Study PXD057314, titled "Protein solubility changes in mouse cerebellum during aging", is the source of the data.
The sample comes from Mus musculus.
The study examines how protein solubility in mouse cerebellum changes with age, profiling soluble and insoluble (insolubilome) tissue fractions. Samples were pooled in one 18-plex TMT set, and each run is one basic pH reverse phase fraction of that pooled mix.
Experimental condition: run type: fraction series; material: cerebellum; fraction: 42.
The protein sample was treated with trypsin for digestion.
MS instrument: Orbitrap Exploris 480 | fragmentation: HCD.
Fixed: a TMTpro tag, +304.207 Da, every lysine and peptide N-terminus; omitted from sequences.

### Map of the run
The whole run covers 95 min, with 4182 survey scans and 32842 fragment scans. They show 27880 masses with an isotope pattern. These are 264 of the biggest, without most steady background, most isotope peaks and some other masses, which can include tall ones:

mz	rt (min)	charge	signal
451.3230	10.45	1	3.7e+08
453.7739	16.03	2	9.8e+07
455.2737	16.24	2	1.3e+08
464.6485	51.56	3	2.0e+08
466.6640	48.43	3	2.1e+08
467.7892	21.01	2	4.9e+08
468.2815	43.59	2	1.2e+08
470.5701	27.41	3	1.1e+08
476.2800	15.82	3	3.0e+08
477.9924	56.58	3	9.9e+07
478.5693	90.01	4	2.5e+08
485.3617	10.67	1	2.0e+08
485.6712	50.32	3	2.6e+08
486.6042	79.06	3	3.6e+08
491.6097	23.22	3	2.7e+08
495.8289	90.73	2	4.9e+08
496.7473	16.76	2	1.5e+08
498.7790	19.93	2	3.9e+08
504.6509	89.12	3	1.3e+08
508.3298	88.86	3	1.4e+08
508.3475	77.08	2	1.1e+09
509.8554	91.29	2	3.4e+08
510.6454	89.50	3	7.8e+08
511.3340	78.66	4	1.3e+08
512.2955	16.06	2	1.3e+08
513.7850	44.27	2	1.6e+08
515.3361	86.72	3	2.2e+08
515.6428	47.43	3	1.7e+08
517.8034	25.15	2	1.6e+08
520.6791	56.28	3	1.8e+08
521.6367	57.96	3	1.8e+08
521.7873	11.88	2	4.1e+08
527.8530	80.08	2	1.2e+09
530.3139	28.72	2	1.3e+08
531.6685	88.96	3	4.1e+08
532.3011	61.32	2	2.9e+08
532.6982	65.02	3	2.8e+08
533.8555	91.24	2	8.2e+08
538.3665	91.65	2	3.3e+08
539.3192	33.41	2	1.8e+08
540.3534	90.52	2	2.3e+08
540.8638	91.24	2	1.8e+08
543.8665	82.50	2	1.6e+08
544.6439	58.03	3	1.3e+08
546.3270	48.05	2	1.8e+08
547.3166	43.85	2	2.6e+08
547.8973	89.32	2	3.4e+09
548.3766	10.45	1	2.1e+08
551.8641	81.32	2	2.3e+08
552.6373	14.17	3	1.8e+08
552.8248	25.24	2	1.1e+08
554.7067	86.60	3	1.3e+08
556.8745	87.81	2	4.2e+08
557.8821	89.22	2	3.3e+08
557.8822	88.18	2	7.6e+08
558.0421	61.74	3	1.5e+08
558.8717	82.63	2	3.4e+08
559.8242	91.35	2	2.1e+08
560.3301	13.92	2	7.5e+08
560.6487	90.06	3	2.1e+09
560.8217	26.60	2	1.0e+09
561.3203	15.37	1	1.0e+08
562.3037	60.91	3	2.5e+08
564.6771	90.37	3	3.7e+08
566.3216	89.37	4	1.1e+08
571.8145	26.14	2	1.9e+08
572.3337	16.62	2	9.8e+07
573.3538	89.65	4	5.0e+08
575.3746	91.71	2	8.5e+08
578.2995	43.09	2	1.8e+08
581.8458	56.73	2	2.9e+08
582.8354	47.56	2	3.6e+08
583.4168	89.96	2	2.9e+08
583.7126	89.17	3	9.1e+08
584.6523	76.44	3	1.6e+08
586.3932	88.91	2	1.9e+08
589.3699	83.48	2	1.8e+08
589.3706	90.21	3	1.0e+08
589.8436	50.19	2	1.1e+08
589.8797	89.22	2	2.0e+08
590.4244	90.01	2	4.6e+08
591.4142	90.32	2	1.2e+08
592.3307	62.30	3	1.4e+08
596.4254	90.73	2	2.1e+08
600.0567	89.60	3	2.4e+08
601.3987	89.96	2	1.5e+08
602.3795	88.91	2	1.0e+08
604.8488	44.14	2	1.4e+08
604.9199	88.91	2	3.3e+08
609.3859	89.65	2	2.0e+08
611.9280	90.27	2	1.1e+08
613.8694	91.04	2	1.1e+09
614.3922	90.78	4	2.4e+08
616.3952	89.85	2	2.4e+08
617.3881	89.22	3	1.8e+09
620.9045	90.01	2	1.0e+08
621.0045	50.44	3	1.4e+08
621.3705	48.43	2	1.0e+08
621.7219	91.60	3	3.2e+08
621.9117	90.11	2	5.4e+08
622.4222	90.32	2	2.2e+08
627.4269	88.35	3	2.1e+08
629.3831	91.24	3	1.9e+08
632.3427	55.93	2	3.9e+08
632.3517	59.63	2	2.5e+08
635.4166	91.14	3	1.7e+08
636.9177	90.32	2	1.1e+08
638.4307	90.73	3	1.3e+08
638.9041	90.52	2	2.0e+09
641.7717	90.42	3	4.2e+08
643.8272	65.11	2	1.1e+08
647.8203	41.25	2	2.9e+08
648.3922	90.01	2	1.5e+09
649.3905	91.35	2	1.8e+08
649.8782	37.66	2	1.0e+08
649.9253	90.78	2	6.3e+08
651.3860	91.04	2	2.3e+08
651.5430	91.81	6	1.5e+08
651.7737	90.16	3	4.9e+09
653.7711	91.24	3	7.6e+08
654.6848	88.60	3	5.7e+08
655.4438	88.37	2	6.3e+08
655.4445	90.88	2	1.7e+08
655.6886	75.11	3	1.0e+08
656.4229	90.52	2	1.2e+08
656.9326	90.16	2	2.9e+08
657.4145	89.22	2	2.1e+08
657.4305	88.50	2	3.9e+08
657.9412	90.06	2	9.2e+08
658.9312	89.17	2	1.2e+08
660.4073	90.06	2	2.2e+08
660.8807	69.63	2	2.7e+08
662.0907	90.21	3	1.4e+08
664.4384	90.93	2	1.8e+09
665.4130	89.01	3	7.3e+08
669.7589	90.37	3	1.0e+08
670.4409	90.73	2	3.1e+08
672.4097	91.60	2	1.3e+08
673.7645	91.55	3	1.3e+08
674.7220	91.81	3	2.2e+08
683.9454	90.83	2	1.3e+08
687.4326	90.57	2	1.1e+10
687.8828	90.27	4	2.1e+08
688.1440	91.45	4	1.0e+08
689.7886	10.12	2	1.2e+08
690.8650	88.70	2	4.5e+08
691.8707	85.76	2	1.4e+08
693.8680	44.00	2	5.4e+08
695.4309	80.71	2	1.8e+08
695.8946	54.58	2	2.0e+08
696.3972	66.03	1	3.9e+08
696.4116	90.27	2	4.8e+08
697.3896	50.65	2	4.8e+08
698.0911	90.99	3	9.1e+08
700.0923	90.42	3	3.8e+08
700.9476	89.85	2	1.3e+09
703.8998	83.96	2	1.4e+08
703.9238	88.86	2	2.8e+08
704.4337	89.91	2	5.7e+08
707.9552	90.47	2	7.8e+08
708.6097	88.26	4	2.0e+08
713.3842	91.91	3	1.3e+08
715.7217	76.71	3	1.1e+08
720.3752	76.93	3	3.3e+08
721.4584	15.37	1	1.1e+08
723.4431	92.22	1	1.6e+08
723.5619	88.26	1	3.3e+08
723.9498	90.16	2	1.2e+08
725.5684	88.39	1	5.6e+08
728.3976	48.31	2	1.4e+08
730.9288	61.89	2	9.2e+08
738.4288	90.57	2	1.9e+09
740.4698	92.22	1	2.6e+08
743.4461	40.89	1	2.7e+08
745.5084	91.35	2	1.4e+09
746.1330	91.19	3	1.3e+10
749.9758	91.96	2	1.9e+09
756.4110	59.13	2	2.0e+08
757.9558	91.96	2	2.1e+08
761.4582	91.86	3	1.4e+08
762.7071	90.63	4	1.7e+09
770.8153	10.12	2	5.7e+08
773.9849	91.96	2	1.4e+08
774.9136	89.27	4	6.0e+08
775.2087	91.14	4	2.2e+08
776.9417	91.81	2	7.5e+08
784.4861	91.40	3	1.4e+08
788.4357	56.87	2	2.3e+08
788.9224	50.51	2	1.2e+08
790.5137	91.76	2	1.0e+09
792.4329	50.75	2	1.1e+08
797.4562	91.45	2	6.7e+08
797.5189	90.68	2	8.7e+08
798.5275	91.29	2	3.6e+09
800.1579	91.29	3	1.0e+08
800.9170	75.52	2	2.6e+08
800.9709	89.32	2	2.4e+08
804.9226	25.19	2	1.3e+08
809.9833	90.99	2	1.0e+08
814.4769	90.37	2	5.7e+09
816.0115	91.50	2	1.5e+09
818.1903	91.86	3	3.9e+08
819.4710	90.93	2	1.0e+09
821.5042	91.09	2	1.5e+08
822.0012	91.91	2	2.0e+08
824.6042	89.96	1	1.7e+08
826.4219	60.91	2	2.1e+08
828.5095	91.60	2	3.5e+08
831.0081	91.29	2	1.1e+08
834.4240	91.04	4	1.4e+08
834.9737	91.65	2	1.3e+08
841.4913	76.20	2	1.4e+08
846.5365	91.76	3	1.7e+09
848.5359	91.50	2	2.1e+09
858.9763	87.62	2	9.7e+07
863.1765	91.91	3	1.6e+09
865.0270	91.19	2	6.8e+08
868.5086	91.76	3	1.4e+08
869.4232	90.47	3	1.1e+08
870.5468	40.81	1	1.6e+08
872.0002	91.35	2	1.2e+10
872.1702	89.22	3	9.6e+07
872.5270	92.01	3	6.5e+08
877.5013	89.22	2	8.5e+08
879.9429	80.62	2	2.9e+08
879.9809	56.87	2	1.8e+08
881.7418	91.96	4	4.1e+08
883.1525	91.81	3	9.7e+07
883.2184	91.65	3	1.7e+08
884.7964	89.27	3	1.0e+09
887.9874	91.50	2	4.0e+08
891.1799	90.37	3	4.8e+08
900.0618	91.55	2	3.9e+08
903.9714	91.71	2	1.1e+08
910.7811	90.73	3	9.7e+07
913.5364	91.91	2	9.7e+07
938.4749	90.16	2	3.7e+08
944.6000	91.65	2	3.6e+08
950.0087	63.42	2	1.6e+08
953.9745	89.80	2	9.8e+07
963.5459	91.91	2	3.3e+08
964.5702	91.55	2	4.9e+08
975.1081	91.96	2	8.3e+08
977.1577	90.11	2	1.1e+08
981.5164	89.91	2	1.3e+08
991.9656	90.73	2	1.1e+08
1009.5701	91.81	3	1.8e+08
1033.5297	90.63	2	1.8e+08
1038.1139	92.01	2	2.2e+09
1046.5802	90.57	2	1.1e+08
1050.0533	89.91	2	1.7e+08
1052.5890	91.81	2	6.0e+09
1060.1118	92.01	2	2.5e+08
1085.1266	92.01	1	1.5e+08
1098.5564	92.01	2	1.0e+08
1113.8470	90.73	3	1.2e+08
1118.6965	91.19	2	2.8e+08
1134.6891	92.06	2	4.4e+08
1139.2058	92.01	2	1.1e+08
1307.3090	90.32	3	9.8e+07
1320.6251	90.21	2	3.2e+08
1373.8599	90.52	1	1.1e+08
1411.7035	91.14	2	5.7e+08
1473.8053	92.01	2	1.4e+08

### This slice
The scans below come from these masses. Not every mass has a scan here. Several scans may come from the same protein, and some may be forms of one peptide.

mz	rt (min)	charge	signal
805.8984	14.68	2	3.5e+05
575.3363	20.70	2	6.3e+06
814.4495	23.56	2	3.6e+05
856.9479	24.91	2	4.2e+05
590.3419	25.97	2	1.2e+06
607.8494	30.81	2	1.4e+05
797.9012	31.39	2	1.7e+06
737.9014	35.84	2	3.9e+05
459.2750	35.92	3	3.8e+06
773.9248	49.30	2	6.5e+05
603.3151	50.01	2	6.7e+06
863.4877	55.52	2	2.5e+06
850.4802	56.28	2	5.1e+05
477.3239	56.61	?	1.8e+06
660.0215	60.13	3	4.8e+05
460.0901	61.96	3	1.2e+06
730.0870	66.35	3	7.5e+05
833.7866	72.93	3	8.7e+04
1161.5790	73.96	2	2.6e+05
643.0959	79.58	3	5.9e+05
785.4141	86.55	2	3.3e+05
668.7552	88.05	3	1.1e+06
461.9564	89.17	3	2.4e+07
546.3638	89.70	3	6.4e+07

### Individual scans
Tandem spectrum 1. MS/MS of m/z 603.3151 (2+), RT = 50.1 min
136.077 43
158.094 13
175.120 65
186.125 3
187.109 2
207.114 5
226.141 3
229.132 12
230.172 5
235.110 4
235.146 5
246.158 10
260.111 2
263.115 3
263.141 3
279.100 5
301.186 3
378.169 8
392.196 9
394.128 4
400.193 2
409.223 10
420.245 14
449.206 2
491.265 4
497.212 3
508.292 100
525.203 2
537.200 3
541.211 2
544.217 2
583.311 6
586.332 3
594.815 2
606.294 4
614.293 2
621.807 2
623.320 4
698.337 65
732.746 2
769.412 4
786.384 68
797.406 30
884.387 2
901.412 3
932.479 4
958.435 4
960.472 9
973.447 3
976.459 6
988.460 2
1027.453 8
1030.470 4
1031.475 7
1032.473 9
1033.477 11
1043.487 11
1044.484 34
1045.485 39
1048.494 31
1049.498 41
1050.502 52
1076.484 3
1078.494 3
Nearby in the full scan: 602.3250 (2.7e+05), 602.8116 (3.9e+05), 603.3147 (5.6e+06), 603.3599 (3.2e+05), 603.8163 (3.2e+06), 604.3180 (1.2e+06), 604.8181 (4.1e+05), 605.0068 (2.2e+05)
Ions assigned: {"y1 +R": 175.120, "y2 +A": 246.158, "y3 +Y": 409.223, "y4 +V": 508.292, "y5 +D": 623.320, "y6 +Y": 786.384, "b1 +D": 420.245, "b2 +Y": 583.311, "b3 +D": 698.337, "b4 +V": 797.406, "b5 +Y": 960.472, "y1-NH3": 158.094, "y2-NH3": 229.132, "y3-NH3": 392.196, "y4-NH3": 491.265, "y5-NH3": 606.294, "a4": 769.412, "a5": 932.479, "internal YA-CO": 207.114, "internal YA": 235.110, "internal VY-CO": 235.146, "internal VY": 263.141, "internal YD": 279.100, "internal YDV": 378.169, "internal DVYA": 449.206, "Imm-Y": 136.077}
Matches:
1. DYDVYAR (99%)
From: Choline-phosphate cytidylyltransferase B (Pcyt1b, Q811Q9) (or a close relative)

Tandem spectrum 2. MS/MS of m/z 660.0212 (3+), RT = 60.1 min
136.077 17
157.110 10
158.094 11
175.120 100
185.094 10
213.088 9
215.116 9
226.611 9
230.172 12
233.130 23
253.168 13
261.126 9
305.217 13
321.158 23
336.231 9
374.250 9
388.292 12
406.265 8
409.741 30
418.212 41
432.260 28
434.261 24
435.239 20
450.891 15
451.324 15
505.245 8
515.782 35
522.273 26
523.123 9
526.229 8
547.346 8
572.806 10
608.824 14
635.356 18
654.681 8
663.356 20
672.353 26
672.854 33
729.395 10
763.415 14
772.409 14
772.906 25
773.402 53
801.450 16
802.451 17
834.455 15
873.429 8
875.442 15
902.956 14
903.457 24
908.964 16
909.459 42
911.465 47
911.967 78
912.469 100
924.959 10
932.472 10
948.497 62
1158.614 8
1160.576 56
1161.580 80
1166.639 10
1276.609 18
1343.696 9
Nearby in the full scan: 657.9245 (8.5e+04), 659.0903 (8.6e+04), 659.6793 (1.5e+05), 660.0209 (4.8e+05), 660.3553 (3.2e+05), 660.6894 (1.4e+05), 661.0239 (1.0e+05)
Ions assigned: {"y1 +R": 175.120, "y3 +PY": 435.239, "y4 +S": 522.273, "y5 +I": 635.356, "y6 +Q": 763.415, "y7 +A": 834.455, "y8 +N": 948.497, "y10 +PD": 1160.576, "y13²⁺ +LRD": 772.906, "b1 +E": 434.261, "b2 +L": 547.346, "b4²⁺ +RD": 409.741, "b6²⁺ +PD": 515.782, "b7²⁺ +N": 572.806, "b9 +AQ": 1343.696, "b9²⁺": 672.353, "b11²⁺ +IS": 772.409, "y1-H2O": 157.110, "y1-NH3": 158.094, "y2-NH3": 321.158, "y3-NH3": 418.212, "y4-NH3": 505.245, "b4-NH3": 801.450, "a1": 406.265, "internal SP": 185.094, "internal DP": 213.088, "internal PY-CO": 233.130, "internal PY": 261.126, "internal PDNAQ": 526.229, "Imm-Y": 136.077, "tag ion": 305.217, "b9²⁺+i": 672.854, "b4-NH3+i": 802.451, "y10+i": 1161.580}
Matches:
1. ELRDPDNAQISPYR (99%)
From: Caspase-8 (Casp8, O89110)

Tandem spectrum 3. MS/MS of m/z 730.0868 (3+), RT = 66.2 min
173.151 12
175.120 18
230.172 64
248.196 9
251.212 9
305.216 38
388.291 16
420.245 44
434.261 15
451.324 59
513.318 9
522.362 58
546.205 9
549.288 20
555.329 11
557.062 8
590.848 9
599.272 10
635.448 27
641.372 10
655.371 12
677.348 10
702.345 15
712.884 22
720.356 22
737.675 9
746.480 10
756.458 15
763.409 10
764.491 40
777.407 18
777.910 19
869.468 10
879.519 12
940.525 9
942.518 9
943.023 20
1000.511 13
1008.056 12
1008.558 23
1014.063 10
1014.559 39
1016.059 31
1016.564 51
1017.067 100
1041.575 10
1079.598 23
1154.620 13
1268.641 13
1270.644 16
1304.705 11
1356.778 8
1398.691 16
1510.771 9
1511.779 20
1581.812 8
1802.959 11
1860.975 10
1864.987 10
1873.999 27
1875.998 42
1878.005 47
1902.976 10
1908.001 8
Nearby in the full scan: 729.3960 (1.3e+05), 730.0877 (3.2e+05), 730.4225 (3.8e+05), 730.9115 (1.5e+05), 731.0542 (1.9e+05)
Ions assigned: {"y1 +K": 451.324, "y2 +A": 522.362, "y3 +L": 635.448, "y4 +E": 764.491, "y5 +D": 879.519, "y6 +E": 1008.558, "y7 +A": 1079.598, "y8²⁺ +K": 756.458, "b1 +D": 420.245, "b2 +E": 549.288, "b3 +Q": 677.348, "b4²⁺ +K": 555.329, "b5²⁺ +A": 590.848, "b6²⁺ +E": 655.371, "b7²⁺ +D": 712.884, "b8²⁺ +E": 777.407, "b10²⁺ +LA": 869.468, "y4-H2O": 746.480, "tag ion": 305.216, "b8²⁺+i": 777.910}
Matches:
1. DEQKAEDELAK (99%)
From: Calmodulin-regulated spectrin-associated protein 1 (Camsap1, A2AHC3)

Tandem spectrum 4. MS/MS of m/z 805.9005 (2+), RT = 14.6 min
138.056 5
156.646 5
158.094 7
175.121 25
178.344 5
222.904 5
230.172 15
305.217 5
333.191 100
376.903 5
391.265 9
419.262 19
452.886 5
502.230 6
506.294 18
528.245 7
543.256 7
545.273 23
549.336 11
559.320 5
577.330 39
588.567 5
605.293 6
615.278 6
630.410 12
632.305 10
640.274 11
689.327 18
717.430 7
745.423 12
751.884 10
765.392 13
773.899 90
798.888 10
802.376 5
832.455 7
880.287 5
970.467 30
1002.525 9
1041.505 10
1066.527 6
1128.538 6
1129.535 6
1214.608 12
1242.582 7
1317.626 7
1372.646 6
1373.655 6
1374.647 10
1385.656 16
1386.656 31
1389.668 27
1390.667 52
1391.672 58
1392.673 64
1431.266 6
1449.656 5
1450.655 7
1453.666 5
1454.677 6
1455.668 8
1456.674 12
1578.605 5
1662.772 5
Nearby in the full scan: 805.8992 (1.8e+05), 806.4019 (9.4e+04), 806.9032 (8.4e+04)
Ions assigned: {"y1 +R": 175.121, "y3 +GT": 333.191, "y5 +PD": 545.273, "y6 +S": 632.305, "b1 +N": 419.262, "b2 +S": 506.294, "b3 +A": 577.330, "b5 +PA": 745.423, "b6 +S": 832.455, "b8 +M[Oxidation]S": 1066.527, "y1-NH3": 158.094, "y5-NH3": 528.245, "y6-NH3": 615.278, "y8-CH4SO": 802.376, "y10-CH4SO": 970.467, "y11-CH4SO": 1041.505, "y12-CH4SO": 1128.538, "b3-H2O": 559.320, "b8-CH4SO": 1002.525, "b10-CH4SO": 1214.608, "b11-H2O": 1317.626, "a1": 391.265, "a3": 549.336, "a5": 717.430, "precursor-CH4SO²⁺": 773.899, "tag ion": 305.217, "y12-CH4SO+i": 1129.535}
Matches:
1. NSAPASM[Oxidation]SPDGTR (99%)
From: Dedicator of cytokinesis protein 4 (Dock4, P59764)

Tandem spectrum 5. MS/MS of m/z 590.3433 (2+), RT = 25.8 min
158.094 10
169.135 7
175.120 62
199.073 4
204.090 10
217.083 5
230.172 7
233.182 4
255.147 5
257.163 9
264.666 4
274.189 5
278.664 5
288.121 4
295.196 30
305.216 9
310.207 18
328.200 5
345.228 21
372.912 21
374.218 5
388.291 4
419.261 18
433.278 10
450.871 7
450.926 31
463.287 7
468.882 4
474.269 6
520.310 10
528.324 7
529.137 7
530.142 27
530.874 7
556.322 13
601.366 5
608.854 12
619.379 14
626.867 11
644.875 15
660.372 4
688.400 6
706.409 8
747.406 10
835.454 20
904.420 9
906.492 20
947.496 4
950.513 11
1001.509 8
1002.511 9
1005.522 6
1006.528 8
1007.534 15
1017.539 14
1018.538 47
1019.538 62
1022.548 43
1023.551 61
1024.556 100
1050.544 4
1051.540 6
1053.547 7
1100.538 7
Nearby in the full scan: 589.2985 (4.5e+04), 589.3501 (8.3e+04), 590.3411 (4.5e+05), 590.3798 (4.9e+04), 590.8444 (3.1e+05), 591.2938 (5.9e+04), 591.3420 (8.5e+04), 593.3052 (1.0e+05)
Ions assigned: {"y1 +R": 175.120, "y2 +V": 274.189, "y3 +A": 345.228, "y4 +E": 474.269, "y6 +VS": 660.372, "y7 +S": 747.406, "b1 +Q": 433.278, "b2 +S": 520.310, "b3 +V": 619.379, "b4 +S": 706.409, "b5 +E": 835.454, "b6 +A": 906.492, "y1-NH3": 158.094, "y2-NH3": 257.163, "y3-NH3": 328.200, "b3-H2O": 601.366, "b4-H2O": 688.400, "internal SEA": 288.121, "tag ion": 305.216}
Matches:
1. QSVSEAVR (99%)
From: Dedicator of cytokinesis protein 11 (Dock11, A2AF47)

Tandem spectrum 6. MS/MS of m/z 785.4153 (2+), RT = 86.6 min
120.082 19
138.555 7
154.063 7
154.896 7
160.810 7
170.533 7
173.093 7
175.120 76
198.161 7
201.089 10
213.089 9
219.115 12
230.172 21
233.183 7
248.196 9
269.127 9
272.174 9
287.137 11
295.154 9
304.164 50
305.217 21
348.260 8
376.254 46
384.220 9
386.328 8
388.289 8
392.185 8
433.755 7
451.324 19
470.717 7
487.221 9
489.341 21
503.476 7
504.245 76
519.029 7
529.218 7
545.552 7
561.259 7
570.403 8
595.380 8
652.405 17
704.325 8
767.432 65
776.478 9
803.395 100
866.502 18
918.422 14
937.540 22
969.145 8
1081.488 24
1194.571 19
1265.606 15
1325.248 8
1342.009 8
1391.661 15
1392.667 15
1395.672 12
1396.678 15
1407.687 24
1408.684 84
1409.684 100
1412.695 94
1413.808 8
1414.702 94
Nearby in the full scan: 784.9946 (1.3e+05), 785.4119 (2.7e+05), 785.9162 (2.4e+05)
Ions assigned: {"y1 +R": 175.120, "y2 +E": 304.164, "y4 +AE": 504.245, "y6 +AE": 704.325, "y7 +V": 803.395, "y8 +D": 918.422, "y9 +Y": 1081.488, "y10 +L": 1194.571, "b1 +A": 376.254, "b2 +L": 489.341, "b3 +Y": 652.405, "b4 +D": 767.432, "b5 +V": 866.502, "b6 +A": 937.540, "y2-NH3": 287.137, "y4-NH3": 487.221, "a1": 348.260, "internal AE-CO": 173.093, "internal AE": 201.089, "internal LYD": 392.185, "tag ion": 305.217}
Matches:
1. ALYDVAEAEER (99%)
From: Metabotropic glutamate receptor 5 (Grm5, Q3UVX5)

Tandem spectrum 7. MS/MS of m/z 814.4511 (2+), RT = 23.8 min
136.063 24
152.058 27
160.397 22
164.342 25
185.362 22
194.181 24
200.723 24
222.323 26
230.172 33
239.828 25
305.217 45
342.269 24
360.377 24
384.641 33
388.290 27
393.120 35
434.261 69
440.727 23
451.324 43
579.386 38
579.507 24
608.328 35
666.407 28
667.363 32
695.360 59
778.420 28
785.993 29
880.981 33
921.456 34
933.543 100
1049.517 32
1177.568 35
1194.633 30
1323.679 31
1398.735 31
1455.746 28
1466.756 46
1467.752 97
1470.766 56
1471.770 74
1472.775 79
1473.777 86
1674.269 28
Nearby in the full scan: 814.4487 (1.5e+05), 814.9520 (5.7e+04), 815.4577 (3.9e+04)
Ions assigned: {"y1 +K": 451.324, "y2 +Q": 579.386, "y5 +PEQ": 933.543, "y8 +SSS": 1194.633, "b1 +E": 434.261, "b3 +SS": 608.328, "b4 +S": 695.360, "b6 +PE": 921.456, "b7 +Q": 1049.517, "b8 +Q": 1177.568, "a4": 667.363, "tag ion": 305.217}
Matches:
1. ESSSPEQQK (99%)
From: [F-actin]-monooxygenase MICAL1 (Mical1, Q8VDP3)

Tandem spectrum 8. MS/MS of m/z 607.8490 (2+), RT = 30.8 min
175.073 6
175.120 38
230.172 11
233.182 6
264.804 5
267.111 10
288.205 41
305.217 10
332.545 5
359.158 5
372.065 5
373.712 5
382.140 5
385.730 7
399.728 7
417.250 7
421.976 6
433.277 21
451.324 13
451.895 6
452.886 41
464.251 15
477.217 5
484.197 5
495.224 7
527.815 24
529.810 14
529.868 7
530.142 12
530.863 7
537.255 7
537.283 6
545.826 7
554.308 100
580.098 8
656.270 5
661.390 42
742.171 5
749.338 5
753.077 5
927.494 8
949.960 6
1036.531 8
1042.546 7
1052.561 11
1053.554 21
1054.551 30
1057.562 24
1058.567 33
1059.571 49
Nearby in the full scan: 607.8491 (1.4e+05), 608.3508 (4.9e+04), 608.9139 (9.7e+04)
Ions assigned: {"y1 +R": 175.120, "y2 +L": 288.205, "y3 +E": 417.250, "y4 +H": 554.308, "b1 +Q": 433.277, "b3 +LD": 661.390, "b4²⁺ +H": 399.728, "b5 +E": 927.494, "b5²⁺": 464.251, "y4-NH3": 537.283, "internal DHE": 382.140, "internal LDHE": 495.224, "tag ion": 305.217}
Matches:
1. QLDHELR (90%)
From: [F-actin]-monooxygenase MICAL1 (Mical1, Q8VDP3)

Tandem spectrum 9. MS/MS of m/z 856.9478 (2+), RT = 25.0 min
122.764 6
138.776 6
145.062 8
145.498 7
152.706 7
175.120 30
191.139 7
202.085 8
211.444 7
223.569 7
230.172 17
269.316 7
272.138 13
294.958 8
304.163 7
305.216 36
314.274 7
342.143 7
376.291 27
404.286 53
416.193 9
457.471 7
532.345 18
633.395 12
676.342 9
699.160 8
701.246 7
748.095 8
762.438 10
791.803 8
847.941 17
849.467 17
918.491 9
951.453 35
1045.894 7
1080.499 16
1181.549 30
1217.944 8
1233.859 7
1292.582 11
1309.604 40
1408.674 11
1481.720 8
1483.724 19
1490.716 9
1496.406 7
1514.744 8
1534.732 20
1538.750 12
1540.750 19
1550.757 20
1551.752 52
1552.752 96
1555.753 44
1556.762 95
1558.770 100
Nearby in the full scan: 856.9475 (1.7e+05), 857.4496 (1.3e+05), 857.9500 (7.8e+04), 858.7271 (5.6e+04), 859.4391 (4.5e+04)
Ions assigned: {"y1 +R": 175.120, "y7": 676.342, "y10 +SST": 951.453, "y11 +E": 1080.499, "y12 +T": 1181.549, "y13 +Q": 1309.604, "b1 +V": 404.286, "b2 +Q": 532.345, "b3 +T": 633.395, "b4 +E": 762.438, "b5 +S": 849.467, "y2-NH3": 272.138, "y4-NH3": 416.193, "y13-NH3": 1292.582, "b6-H2O": 918.491, "a1": 376.291, "precursor-H2O²⁺": 847.941, "tag ion": 305.216}
Matches:
1. VQTESSTGSVGSNR (99%)
From: Protein pelota homolog (Pelo, Q80X73)

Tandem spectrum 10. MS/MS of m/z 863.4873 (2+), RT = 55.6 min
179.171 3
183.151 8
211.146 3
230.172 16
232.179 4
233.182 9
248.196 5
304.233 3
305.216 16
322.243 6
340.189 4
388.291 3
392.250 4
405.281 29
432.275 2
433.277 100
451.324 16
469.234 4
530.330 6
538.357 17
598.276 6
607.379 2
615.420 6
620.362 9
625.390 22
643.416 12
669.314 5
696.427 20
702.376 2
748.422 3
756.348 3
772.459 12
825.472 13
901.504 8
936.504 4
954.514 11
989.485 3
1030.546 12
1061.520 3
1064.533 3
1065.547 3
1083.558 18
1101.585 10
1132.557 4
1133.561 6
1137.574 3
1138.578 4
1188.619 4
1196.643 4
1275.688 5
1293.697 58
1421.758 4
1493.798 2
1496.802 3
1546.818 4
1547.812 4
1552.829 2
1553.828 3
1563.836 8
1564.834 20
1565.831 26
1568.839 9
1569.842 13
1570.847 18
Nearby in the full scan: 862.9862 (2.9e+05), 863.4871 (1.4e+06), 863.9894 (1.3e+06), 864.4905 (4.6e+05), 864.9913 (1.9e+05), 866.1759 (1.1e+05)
Ions assigned: {"y1 +K": 451.324, "y2 +S": 538.357, "y3 +S": 625.390, "y4 +A": 696.427, "y5 +E": 825.472, "y6 +E": 954.514, "y7 +E": 1083.558, "y8 +I": 1196.643, "y9 +P": 1293.697, "b1 +Q": 433.277, "b2 +P": 530.330, "b3 +I": 643.416, "b4 +E": 772.459, "b5 +E": 901.504, "b6 +E": 1030.546, "b7 +A": 1101.585, "b8 +S": 1188.619, "y3-H2O": 607.379, "y6-H2O": 936.504, "y7-H2O": 1065.547, "y9-H2O": 1275.688, "a1": 405.281, "a3": 615.420, "internal PI-CO": 183.151, "internal PI": 211.146, "internal PIE": 340.189, "internal PIEE": 469.234, "internal PIEEE": 598.276, "internal PIEEEA": 669.314, "tag ion": 305.216}
Matches:
1. QPIEEEASSK (99%)
From: Splicing factor 3A subunit 1 (Sf3a1, Q8K4Z5)

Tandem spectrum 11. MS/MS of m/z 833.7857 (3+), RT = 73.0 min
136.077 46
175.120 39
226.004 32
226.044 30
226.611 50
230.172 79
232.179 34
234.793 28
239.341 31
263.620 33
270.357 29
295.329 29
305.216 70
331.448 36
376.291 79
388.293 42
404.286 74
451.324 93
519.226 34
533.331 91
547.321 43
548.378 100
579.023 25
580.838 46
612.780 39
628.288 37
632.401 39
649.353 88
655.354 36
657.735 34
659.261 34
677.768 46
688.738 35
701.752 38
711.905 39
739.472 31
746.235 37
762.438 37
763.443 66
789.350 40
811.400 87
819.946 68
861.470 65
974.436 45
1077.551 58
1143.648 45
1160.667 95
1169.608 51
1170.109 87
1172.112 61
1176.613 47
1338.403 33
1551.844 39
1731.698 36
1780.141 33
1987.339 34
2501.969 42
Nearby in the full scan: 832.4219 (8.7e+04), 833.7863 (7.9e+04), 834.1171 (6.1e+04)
Ions assigned: {"y1 +K": 451.324, "y2 +P": 548.378, "y7": 1160.667, "y7²⁺": 580.838, "y9²⁺ +VY": 711.905, "y10 +E": 1551.844, "y11²⁺ +S": 819.946, "b1 +V": 404.286, "b2 +E": 533.331, "b3 +V": 632.401, "b5 +ND": 861.470, "b7 +SE": 1077.551, "b8 +V": 1176.613, "y7-NH3": 1143.648, "a1": 376.291, "Imm-Y": 136.077, "tag ion": 305.216}
Matches:
1. VEVNDSEVYPTEREPK (99%)
From: Rho guanine nucleotide exchange factor 11 (Arhgef11, Q68FM7)

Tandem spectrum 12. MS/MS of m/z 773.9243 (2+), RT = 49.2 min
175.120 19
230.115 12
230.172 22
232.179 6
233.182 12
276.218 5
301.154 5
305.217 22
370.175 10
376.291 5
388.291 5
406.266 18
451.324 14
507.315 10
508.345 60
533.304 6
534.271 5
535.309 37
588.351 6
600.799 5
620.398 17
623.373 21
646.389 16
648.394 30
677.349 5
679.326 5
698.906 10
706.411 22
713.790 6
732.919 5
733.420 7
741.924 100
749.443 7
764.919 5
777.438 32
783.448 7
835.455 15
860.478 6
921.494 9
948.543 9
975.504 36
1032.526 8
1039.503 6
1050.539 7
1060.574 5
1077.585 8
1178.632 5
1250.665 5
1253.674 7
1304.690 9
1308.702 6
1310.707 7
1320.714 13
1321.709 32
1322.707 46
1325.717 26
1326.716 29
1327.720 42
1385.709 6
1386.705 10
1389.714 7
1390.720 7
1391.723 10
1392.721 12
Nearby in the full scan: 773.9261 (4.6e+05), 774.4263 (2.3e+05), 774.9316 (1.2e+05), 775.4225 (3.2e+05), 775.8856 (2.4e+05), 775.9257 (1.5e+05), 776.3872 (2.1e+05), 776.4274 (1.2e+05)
Ions assigned: {"y1 +K": 451.324, "y2 +G": 508.345, "y3 +D": 623.373, "b1 +T": 406.266, "b2 +E": 535.309, "b3 +I": 648.394, "b4 +E": 777.438, "b6 +M[Oxidation]D": 1039.503, "y4-CH4SO": 706.411, "y5-CH4SO": 835.455, "y6-CH4SO": 948.543, "y7-CH4SO": 1077.585, "b5-CH4SO": 860.478, "b6-CH4SO": 975.504, "b7-CH4SO": 1032.526, "a2": 507.315, "a3": 620.398, "a4": 749.443, "precursor-CH4SO²⁺": 741.924, "precursor-H2O²⁺": 764.919, "tag ion": 305.217}
Matches:
1. TEIEM[Oxidation]DGK (99%)
From: Sodium/calcium exchanger 1 (Slc8a1, P70414)

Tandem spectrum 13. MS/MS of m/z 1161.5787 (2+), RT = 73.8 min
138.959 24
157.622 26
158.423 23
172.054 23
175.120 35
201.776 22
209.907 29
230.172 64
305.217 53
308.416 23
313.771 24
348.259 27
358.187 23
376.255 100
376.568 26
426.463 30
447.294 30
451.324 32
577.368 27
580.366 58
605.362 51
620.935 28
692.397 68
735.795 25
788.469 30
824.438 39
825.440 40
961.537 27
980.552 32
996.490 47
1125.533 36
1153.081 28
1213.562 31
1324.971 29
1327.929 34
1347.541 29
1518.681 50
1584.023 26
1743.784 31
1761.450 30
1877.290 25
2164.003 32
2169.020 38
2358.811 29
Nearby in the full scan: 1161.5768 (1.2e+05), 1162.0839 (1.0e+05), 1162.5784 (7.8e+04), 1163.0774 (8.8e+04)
Ions assigned: {"y1 +K": 451.324, "y2 +E": 580.366, "y4 +ED": 824.438, "y6 +GD": 996.490, "y7 +E": 1125.533, "b1 +A": 376.255, "b2 +A": 447.294, "b4 +SA": 605.362, "b5 +S": 692.397, "b8-H2O": 961.537, "a1": 348.259, "a4": 577.368, "tag ion": 305.217, "y4+i": 825.440}
Matches:
1. AASASISSMSEGDEDEK (99%)
From: Choline-phosphate cytidylyltransferase B (Pcyt1b, Q811Q9)

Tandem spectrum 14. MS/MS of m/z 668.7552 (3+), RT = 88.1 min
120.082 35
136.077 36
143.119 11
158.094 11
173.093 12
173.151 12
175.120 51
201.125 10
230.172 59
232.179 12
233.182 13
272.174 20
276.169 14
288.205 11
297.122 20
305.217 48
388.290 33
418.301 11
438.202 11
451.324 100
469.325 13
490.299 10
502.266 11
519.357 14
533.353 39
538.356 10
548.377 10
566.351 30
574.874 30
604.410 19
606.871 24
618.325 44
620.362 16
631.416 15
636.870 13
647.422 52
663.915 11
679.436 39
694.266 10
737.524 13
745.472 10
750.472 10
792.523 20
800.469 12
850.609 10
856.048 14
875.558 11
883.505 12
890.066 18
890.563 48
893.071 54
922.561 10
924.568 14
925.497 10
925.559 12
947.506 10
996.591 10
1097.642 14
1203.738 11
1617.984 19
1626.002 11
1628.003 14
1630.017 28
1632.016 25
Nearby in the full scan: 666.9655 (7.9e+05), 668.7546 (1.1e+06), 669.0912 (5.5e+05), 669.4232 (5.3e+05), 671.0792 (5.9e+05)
Ions assigned: {"y1 +K": 451.324, "y2 +D": 566.351, "y3 +L": 679.436, "y4 +I": 792.523, "b1 +K": 737.524, "b2 +L": 850.609, "b3²⁺ +S": 469.325, "b4²⁺ +Q": 533.353, "b5²⁺ +M[Oxidation]": 606.871, "y5-CH4SO": 875.558, "y8-CH4SO": 1203.738, "precursor-CH4SO³⁺": 647.422, "tag ion": 305.217}
Matches:
1. KLSQM[Oxidation]ILDK (99%)
From: 26S proteasome non-ATPase regulatory subunit 11 (Psmd11, Q8BG32)

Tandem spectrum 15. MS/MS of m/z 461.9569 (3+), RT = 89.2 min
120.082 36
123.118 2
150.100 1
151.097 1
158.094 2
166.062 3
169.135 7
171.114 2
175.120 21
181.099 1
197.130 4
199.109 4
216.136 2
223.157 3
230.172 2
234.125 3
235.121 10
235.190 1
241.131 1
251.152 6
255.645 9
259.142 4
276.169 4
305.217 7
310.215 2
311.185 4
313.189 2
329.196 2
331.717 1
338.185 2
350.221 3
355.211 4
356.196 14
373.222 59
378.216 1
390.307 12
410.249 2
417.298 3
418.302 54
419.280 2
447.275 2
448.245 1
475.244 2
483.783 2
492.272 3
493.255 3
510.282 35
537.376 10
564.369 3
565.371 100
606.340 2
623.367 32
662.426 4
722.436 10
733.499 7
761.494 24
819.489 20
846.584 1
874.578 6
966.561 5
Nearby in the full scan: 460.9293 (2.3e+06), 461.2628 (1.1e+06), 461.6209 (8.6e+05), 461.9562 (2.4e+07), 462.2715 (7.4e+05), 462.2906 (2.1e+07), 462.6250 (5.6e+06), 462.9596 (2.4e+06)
Ions assigned: {"y1 +R": 175.120, "y2 +T": 276.169, "y3 +P": 373.222, "y4 +H": 510.282, "y4²⁺": 255.645, "y5 +L": 623.367, "y6 +V": 722.436, "y7 +P": 819.489, "y7²⁺": 410.249, "y8 +F": 966.561, "y8²⁺": 483.783, "b1 +L": 418.302, "b2 +F": 565.371, "b3 +P": 662.426, "b4 +V": 761.494, "b5 +L": 874.578, "y1-NH3": 158.094, "y2-NH3": 259.142, "y3-H2O": 355.211, "y3-NH3": 356.196, "y4-H2O": 492.272, "y4-NH3": 493.255, "y5-NH3": 606.340, "a1": 390.307, "a2": 537.376, "a4": 733.499, "a5": 846.584, "internal PV-CO": 169.135, "internal PT-CO": 171.114, "internal PT-H2O": 181.099, "internal PV": 197.130, "internal PT": 199.109, "internal LH-CO": 223.157, "internal HP": 235.121, "internal LH": 251.152, "internal PVL": 310.215, "internal VLH": 350.221, "internal PVLH": 447.275, "Imm-F": 120.082, "tag ion": 305.217}
Matches:
1. LFPVLHPTR (99%)
From: L-fucose kinase (Fcsk, Q7TMC8)

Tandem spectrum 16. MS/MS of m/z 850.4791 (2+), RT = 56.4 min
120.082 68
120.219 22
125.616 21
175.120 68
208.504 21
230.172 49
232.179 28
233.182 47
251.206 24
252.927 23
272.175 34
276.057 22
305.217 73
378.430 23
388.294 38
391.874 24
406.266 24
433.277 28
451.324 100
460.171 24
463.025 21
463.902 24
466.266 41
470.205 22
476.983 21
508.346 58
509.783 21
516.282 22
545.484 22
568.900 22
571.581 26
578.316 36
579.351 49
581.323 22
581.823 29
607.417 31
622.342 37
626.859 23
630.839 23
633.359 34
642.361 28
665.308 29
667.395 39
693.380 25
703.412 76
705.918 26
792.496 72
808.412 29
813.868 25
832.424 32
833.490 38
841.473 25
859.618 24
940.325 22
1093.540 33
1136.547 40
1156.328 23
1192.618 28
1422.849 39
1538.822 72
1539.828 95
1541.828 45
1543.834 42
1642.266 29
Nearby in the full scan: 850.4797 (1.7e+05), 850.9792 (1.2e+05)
Ions assigned: {"y1 +K": 451.324, "y2 +G": 508.346, "y3 +V": 607.417, "b1 +T": 406.266, "b3 +SE": 622.342, "b4 +A": 693.380, "b5 +D": 808.412, "b8 +EGV": 1093.540, "b9 +V": 1192.618, "precursor-H2O²⁺": 841.473, "tag ion": 305.217}
Matches:
1. TSEADEGVVGK (99%)
From: Nuclear factor interleukin-3-regulated protein (Nfil3, O08750)

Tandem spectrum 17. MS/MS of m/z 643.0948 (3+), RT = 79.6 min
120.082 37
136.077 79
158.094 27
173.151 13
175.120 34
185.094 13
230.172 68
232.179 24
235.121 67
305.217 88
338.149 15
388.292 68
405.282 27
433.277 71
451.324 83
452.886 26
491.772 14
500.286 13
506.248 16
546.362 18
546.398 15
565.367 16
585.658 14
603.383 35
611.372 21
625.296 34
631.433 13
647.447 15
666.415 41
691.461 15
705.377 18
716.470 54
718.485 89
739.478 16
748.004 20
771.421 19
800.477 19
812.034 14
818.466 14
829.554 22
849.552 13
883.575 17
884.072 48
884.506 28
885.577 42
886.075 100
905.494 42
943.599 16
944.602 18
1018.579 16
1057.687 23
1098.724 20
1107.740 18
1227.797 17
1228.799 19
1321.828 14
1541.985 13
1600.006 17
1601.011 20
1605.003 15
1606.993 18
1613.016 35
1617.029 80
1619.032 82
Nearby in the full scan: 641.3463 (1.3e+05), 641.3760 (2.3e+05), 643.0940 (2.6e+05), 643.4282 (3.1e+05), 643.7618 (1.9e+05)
Ions assigned: {"y1 +K": 451.324, "y2 +N": 565.367, "y3 +T": 666.415, "y4 +K": 1098.724, "y7²⁺ +GII": 691.461, "y8²⁺ +I": 748.004, "b1 +Q": 433.277, "b2 +I": 546.362, "b3 +G": 603.383, "b4 +I": 716.470, "b5 +I": 829.554, "b6²⁺ +K": 631.433, "a1": 405.282, "internal IKT": 647.447, "tag ion": 305.217}
Matches:
1. QIGIIKTNK (99%)
From: RNA-binding protein FUS (Fus, P56959)

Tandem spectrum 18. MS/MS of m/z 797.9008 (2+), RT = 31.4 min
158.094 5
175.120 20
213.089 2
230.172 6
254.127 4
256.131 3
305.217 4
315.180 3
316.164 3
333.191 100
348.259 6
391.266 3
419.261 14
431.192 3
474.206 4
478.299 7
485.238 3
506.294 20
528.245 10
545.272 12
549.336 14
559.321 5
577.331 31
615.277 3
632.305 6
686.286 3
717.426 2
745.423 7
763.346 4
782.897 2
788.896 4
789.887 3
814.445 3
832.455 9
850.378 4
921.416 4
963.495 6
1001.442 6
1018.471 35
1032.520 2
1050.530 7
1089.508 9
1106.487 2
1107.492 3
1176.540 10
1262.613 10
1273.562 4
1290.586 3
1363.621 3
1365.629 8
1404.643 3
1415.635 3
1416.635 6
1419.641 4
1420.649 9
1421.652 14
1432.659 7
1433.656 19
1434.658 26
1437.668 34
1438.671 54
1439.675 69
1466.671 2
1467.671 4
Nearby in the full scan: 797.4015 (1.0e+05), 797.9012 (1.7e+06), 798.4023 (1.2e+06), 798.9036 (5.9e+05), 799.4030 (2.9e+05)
Compared with scan 4, this peptide measures about 16.00 Da lighter. Shared peaks include scan 4's b2, b3, b5, b6, y1, y3, y5 and y6. Shifted by that mass: that scan's b8 to 1050.530.
Ions assigned: {"y1 +R": 175.120, "y3 +GT": 333.191, "y5 +PD": 545.272, "y6 +S": 632.305, "y7 +M": 763.346, "y8 +S": 850.378, "y9 +A": 921.416, "y10 +P": 1018.471, "y11 +A": 1089.508, "y12 +S": 1176.540, "b1 +N": 419.261, "b2 +S": 506.294, "b3 +A": 577.331, "b5 +PA": 745.423, "b6 +S": 832.455, "b7 +M": 963.495, "b8 +S": 1050.530, "b10 +PD": 1262.613, "y1-NH3": 158.094, "y3-H2O": 315.180, "y3-NH3": 316.164, "y4-NH3": 431.192, "y5-NH3": 528.245, "y6-NH3": 615.277, "y10-NH3": 1001.442, "b3-H2O": 559.321, "b6-H2O": 814.445, "b8-H2O": 1032.520, "a1": 391.266, "a2": 478.299, "a3": 549.336, "a5": 717.426, "precursor-H2O²⁺": 788.896, "internal PD": 213.089, "internal SAP": 256.131, "internal PASMS": 474.206, "tag ion": 305.217}
Matches:
1. NSAPASMSPDGTR (99%)
From: Dedicator of cytokinesis protein 4 (Dock4, P59764)

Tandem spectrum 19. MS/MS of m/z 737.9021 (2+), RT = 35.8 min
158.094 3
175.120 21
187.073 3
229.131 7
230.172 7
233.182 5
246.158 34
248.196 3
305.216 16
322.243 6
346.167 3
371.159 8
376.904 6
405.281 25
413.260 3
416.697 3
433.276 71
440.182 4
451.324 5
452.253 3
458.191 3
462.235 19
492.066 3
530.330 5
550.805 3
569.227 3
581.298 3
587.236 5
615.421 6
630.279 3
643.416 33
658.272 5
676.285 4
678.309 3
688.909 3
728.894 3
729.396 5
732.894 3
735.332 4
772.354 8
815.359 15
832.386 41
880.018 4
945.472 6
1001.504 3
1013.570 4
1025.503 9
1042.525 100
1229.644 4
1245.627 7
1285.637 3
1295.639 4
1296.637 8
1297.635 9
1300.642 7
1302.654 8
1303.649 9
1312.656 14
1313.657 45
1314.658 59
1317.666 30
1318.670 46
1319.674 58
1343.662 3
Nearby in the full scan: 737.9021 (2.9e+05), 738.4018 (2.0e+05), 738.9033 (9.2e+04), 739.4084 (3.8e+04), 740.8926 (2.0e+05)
Ions assigned: {"y1 +R": 175.120, "y2 +A": 246.158, "y4 +SE": 462.235, "y6 +SE": 678.309, "y7 +G": 735.332, "y8 +P": 832.386, "y8²⁺": 416.697, "y9 +L": 945.472, "y10 +P": 1042.525, "b1 +Q": 433.276, "b2 +P": 530.330, "b3 +L": 643.416, "b7": 1013.570, "b9 +SE": 1229.644, "y1-NH3": 158.094, "y2-NH3": 229.131, "y8-NH3": 815.359, "y10-NH3": 1025.503, "a1": 405.281, "a3": 615.421, "precursor-H2O²⁺": 728.894, "internal PGSE": 371.159, "internal PLPGS": 452.253, "internal PGSES": 458.191, "internal PLPGSE": 581.298, "internal PGSESE": 587.236, "tag ion": 305.216, "precursor-H2O²⁺+i": 729.396}
Matches:
1. QPLPGSESEAR (99%)
From: GPI ethanolamine phosphate transferase 3, catalytic subunit (Pigo, Q9JJI6)

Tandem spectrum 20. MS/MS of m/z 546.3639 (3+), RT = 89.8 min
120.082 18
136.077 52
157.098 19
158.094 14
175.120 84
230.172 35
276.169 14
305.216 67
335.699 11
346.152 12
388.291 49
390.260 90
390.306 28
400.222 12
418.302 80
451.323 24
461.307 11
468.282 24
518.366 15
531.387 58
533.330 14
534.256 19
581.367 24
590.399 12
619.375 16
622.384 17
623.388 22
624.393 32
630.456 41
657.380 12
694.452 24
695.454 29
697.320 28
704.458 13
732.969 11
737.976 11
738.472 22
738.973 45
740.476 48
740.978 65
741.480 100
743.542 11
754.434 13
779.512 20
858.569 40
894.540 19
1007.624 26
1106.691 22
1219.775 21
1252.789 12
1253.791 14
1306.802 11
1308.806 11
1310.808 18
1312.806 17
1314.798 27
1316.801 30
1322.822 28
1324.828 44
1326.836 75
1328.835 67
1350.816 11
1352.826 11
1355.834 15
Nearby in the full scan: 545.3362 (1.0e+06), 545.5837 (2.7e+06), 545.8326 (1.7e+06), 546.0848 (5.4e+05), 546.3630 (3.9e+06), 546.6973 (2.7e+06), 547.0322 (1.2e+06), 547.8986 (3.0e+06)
Ions assigned: {"y1 +R": 175.120, "y4 +ATK": 779.512, "y4²⁺": 390.260, "y5 +D": 894.540, "y6 +L": 1007.624, "y7 +V": 1106.691, "y8 +L": 1219.775, "b1 +L": 418.302, "b2 +L": 531.387, "b3 +V": 630.456, "b4 +L": 743.542, "b5 +D": 858.569, "y1-NH3": 158.094, "y2-NH3": 590.399, "a1": 390.306, "tag ion": 305.216}
Matches:
1. LLVLDATKR (99%)
From: 3-phosphoinositide-dependent protein kinase 1 (Pdpk1, Q9Z2A0)

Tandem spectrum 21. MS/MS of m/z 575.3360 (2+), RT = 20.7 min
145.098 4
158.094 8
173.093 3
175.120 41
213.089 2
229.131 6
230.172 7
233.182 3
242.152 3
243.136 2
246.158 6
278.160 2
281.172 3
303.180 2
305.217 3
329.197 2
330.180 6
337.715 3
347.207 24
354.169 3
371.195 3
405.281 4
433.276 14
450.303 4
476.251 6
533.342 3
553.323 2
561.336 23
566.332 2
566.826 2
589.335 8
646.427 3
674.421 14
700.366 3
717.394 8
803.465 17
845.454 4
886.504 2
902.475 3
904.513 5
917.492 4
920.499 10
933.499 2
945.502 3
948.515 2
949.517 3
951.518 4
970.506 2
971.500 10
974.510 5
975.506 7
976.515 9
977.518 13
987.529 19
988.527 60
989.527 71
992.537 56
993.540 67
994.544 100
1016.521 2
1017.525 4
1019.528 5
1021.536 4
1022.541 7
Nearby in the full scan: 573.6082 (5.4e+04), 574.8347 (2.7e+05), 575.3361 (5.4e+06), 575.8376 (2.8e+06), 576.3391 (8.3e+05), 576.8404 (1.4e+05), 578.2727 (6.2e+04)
Ions assigned: {"y1 +R": 175.120, "y2 +A": 246.158, "y3 +T": 347.207, "y4 +E": 476.251, "y5 +L": 589.335, "y6 +Q": 717.394, "b1 +Q": 433.276, "b2 +Q": 561.336, "b3 +L": 674.421, "b4 +E": 803.465, "b5 +T": 904.513, "y1-NH3": 158.094, "y2-NH3": 229.131, "y3-H2O": 329.197, "y3-NH3": 330.180, "y6-NH3": 700.366, "b5-H2O": 886.504, "a1": 405.281, "a2": 533.342, "a3": 646.427, "precursor-H2O²⁺": 566.332, "precursor-NH3²⁺": 566.826, "internal QLE": 371.195, "tag ion": 305.217}
Matches:
1. QQLETAR (99%)
From: E3 ubiquitin-protein ligase KCMF1 (Kcmf1, Q80UY2)

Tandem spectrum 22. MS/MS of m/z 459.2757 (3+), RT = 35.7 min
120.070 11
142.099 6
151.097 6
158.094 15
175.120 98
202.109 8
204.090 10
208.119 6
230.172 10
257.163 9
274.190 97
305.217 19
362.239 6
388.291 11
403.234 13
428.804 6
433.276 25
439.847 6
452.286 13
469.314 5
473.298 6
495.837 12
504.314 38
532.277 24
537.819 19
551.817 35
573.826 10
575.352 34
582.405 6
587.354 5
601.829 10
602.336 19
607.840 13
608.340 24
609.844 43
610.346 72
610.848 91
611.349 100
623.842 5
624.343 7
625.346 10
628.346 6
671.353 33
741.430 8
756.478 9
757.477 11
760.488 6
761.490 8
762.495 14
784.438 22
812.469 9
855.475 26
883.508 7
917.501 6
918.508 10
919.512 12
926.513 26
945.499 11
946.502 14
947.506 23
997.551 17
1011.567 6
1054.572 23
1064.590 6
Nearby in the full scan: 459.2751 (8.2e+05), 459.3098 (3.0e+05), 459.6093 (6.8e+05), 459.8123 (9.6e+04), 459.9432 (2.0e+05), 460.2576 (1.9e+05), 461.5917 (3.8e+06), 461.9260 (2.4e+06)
Ions assigned: {"y1 +R": 175.120, "y2 +V": 274.190, "y3 +E": 403.234, "y4 +E": 532.277, "b1 +G": 362.239, "b2 +A": 433.276, "b3 +A": 504.314, "b4 +A": 575.352, "b8²⁺": 551.817, "y1-NH3": 158.094, "y2-NH3": 257.163, "y5-NH3": 671.353, "y6-NH3": 784.438, "y7-NH3": 855.475, "y8-NH3": 926.513, "y9-NH3": 997.551, "tag ion": 305.217}
Matches:
1. GAAAIREEVR (99%)
From: E3 ubiquitin-protein ligase UBR4 (Ubr4, A2AN08)

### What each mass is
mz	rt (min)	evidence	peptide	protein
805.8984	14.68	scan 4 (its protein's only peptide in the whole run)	NSAPASM[Oxidation]SPDGTR	Dock4 (rests on one peptide)
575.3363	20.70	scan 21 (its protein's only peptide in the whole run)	QQLETAR	Kcmf1 (rests on one peptide)
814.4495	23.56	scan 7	ESSSPEQQK	Mical1
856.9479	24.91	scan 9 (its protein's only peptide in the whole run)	VQTESSTGSVGSNR	Pelo (rests on one peptide)
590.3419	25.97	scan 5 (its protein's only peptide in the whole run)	QSVSEAVR	Dock11 (rests on one peptide)
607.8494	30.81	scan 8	QLDHELR	Mical1
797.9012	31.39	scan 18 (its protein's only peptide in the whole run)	NSAPASMSPDGTR	Dock4 (rests on one peptide)
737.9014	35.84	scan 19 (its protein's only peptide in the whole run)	QPLPGSESEAR	Pigo (rests on one peptide)
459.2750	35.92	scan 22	GAAAIREEVR	Ubr4
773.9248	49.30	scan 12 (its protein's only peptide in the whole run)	TEIEM[Oxidation]DGK	Slc8a1 (rests on one peptide)
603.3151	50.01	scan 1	DYDVYAR	Pcyt1b (or a close relative)
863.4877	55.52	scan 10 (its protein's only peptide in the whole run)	QPIEEEASSK	Sf3a1 (rests on one peptide)
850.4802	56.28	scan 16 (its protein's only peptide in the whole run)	TSEADEGVVGK	Nfil3 (rests on one peptide)
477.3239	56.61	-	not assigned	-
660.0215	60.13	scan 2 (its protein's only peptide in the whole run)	ELRDPDNAQISPYR	Casp8 (rests on one peptide)
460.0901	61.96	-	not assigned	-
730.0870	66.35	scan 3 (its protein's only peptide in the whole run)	DEQKAEDELAK	Camsap1 (rests on one peptide)
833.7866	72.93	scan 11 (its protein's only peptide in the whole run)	VEVNDSEVYPTEREPK	Arhgef11 (rests on one peptide)
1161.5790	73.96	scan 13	AASASISSMSEGDEDEK	Pcyt1b
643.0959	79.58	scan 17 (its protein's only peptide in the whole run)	QIGIIKTNK	Fus (rests on one peptide)
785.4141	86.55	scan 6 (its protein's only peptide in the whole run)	ALYDVAEAEER	Grm5 (rests on one peptide)
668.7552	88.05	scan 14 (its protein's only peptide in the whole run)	KLSQM[Oxidation]ILDK	Psmd11 (rests on one peptide)
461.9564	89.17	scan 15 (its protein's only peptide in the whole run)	LFPVLHPTR	Fcsk (rests on one peptide)
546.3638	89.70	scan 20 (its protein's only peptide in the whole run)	LLVLDATKR	Pdpk1 (rests on one peptide)

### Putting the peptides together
- Scans 1 and 13: 2 peptides of Choline-phosphate cytidylyltransferase B (Pcyt1b, Q811Q9). These scans cover residues 212-218 and 353-369 of its 369 residues. 1 of the peptides could also come from a close relative.
- Scans 7 and 8: 2 peptides of [F-actin]-monooxygenase MICAL1 (Mical1, Q8VDP3). These scans cover residues 946-954 and 993-999 of its 1048 residues.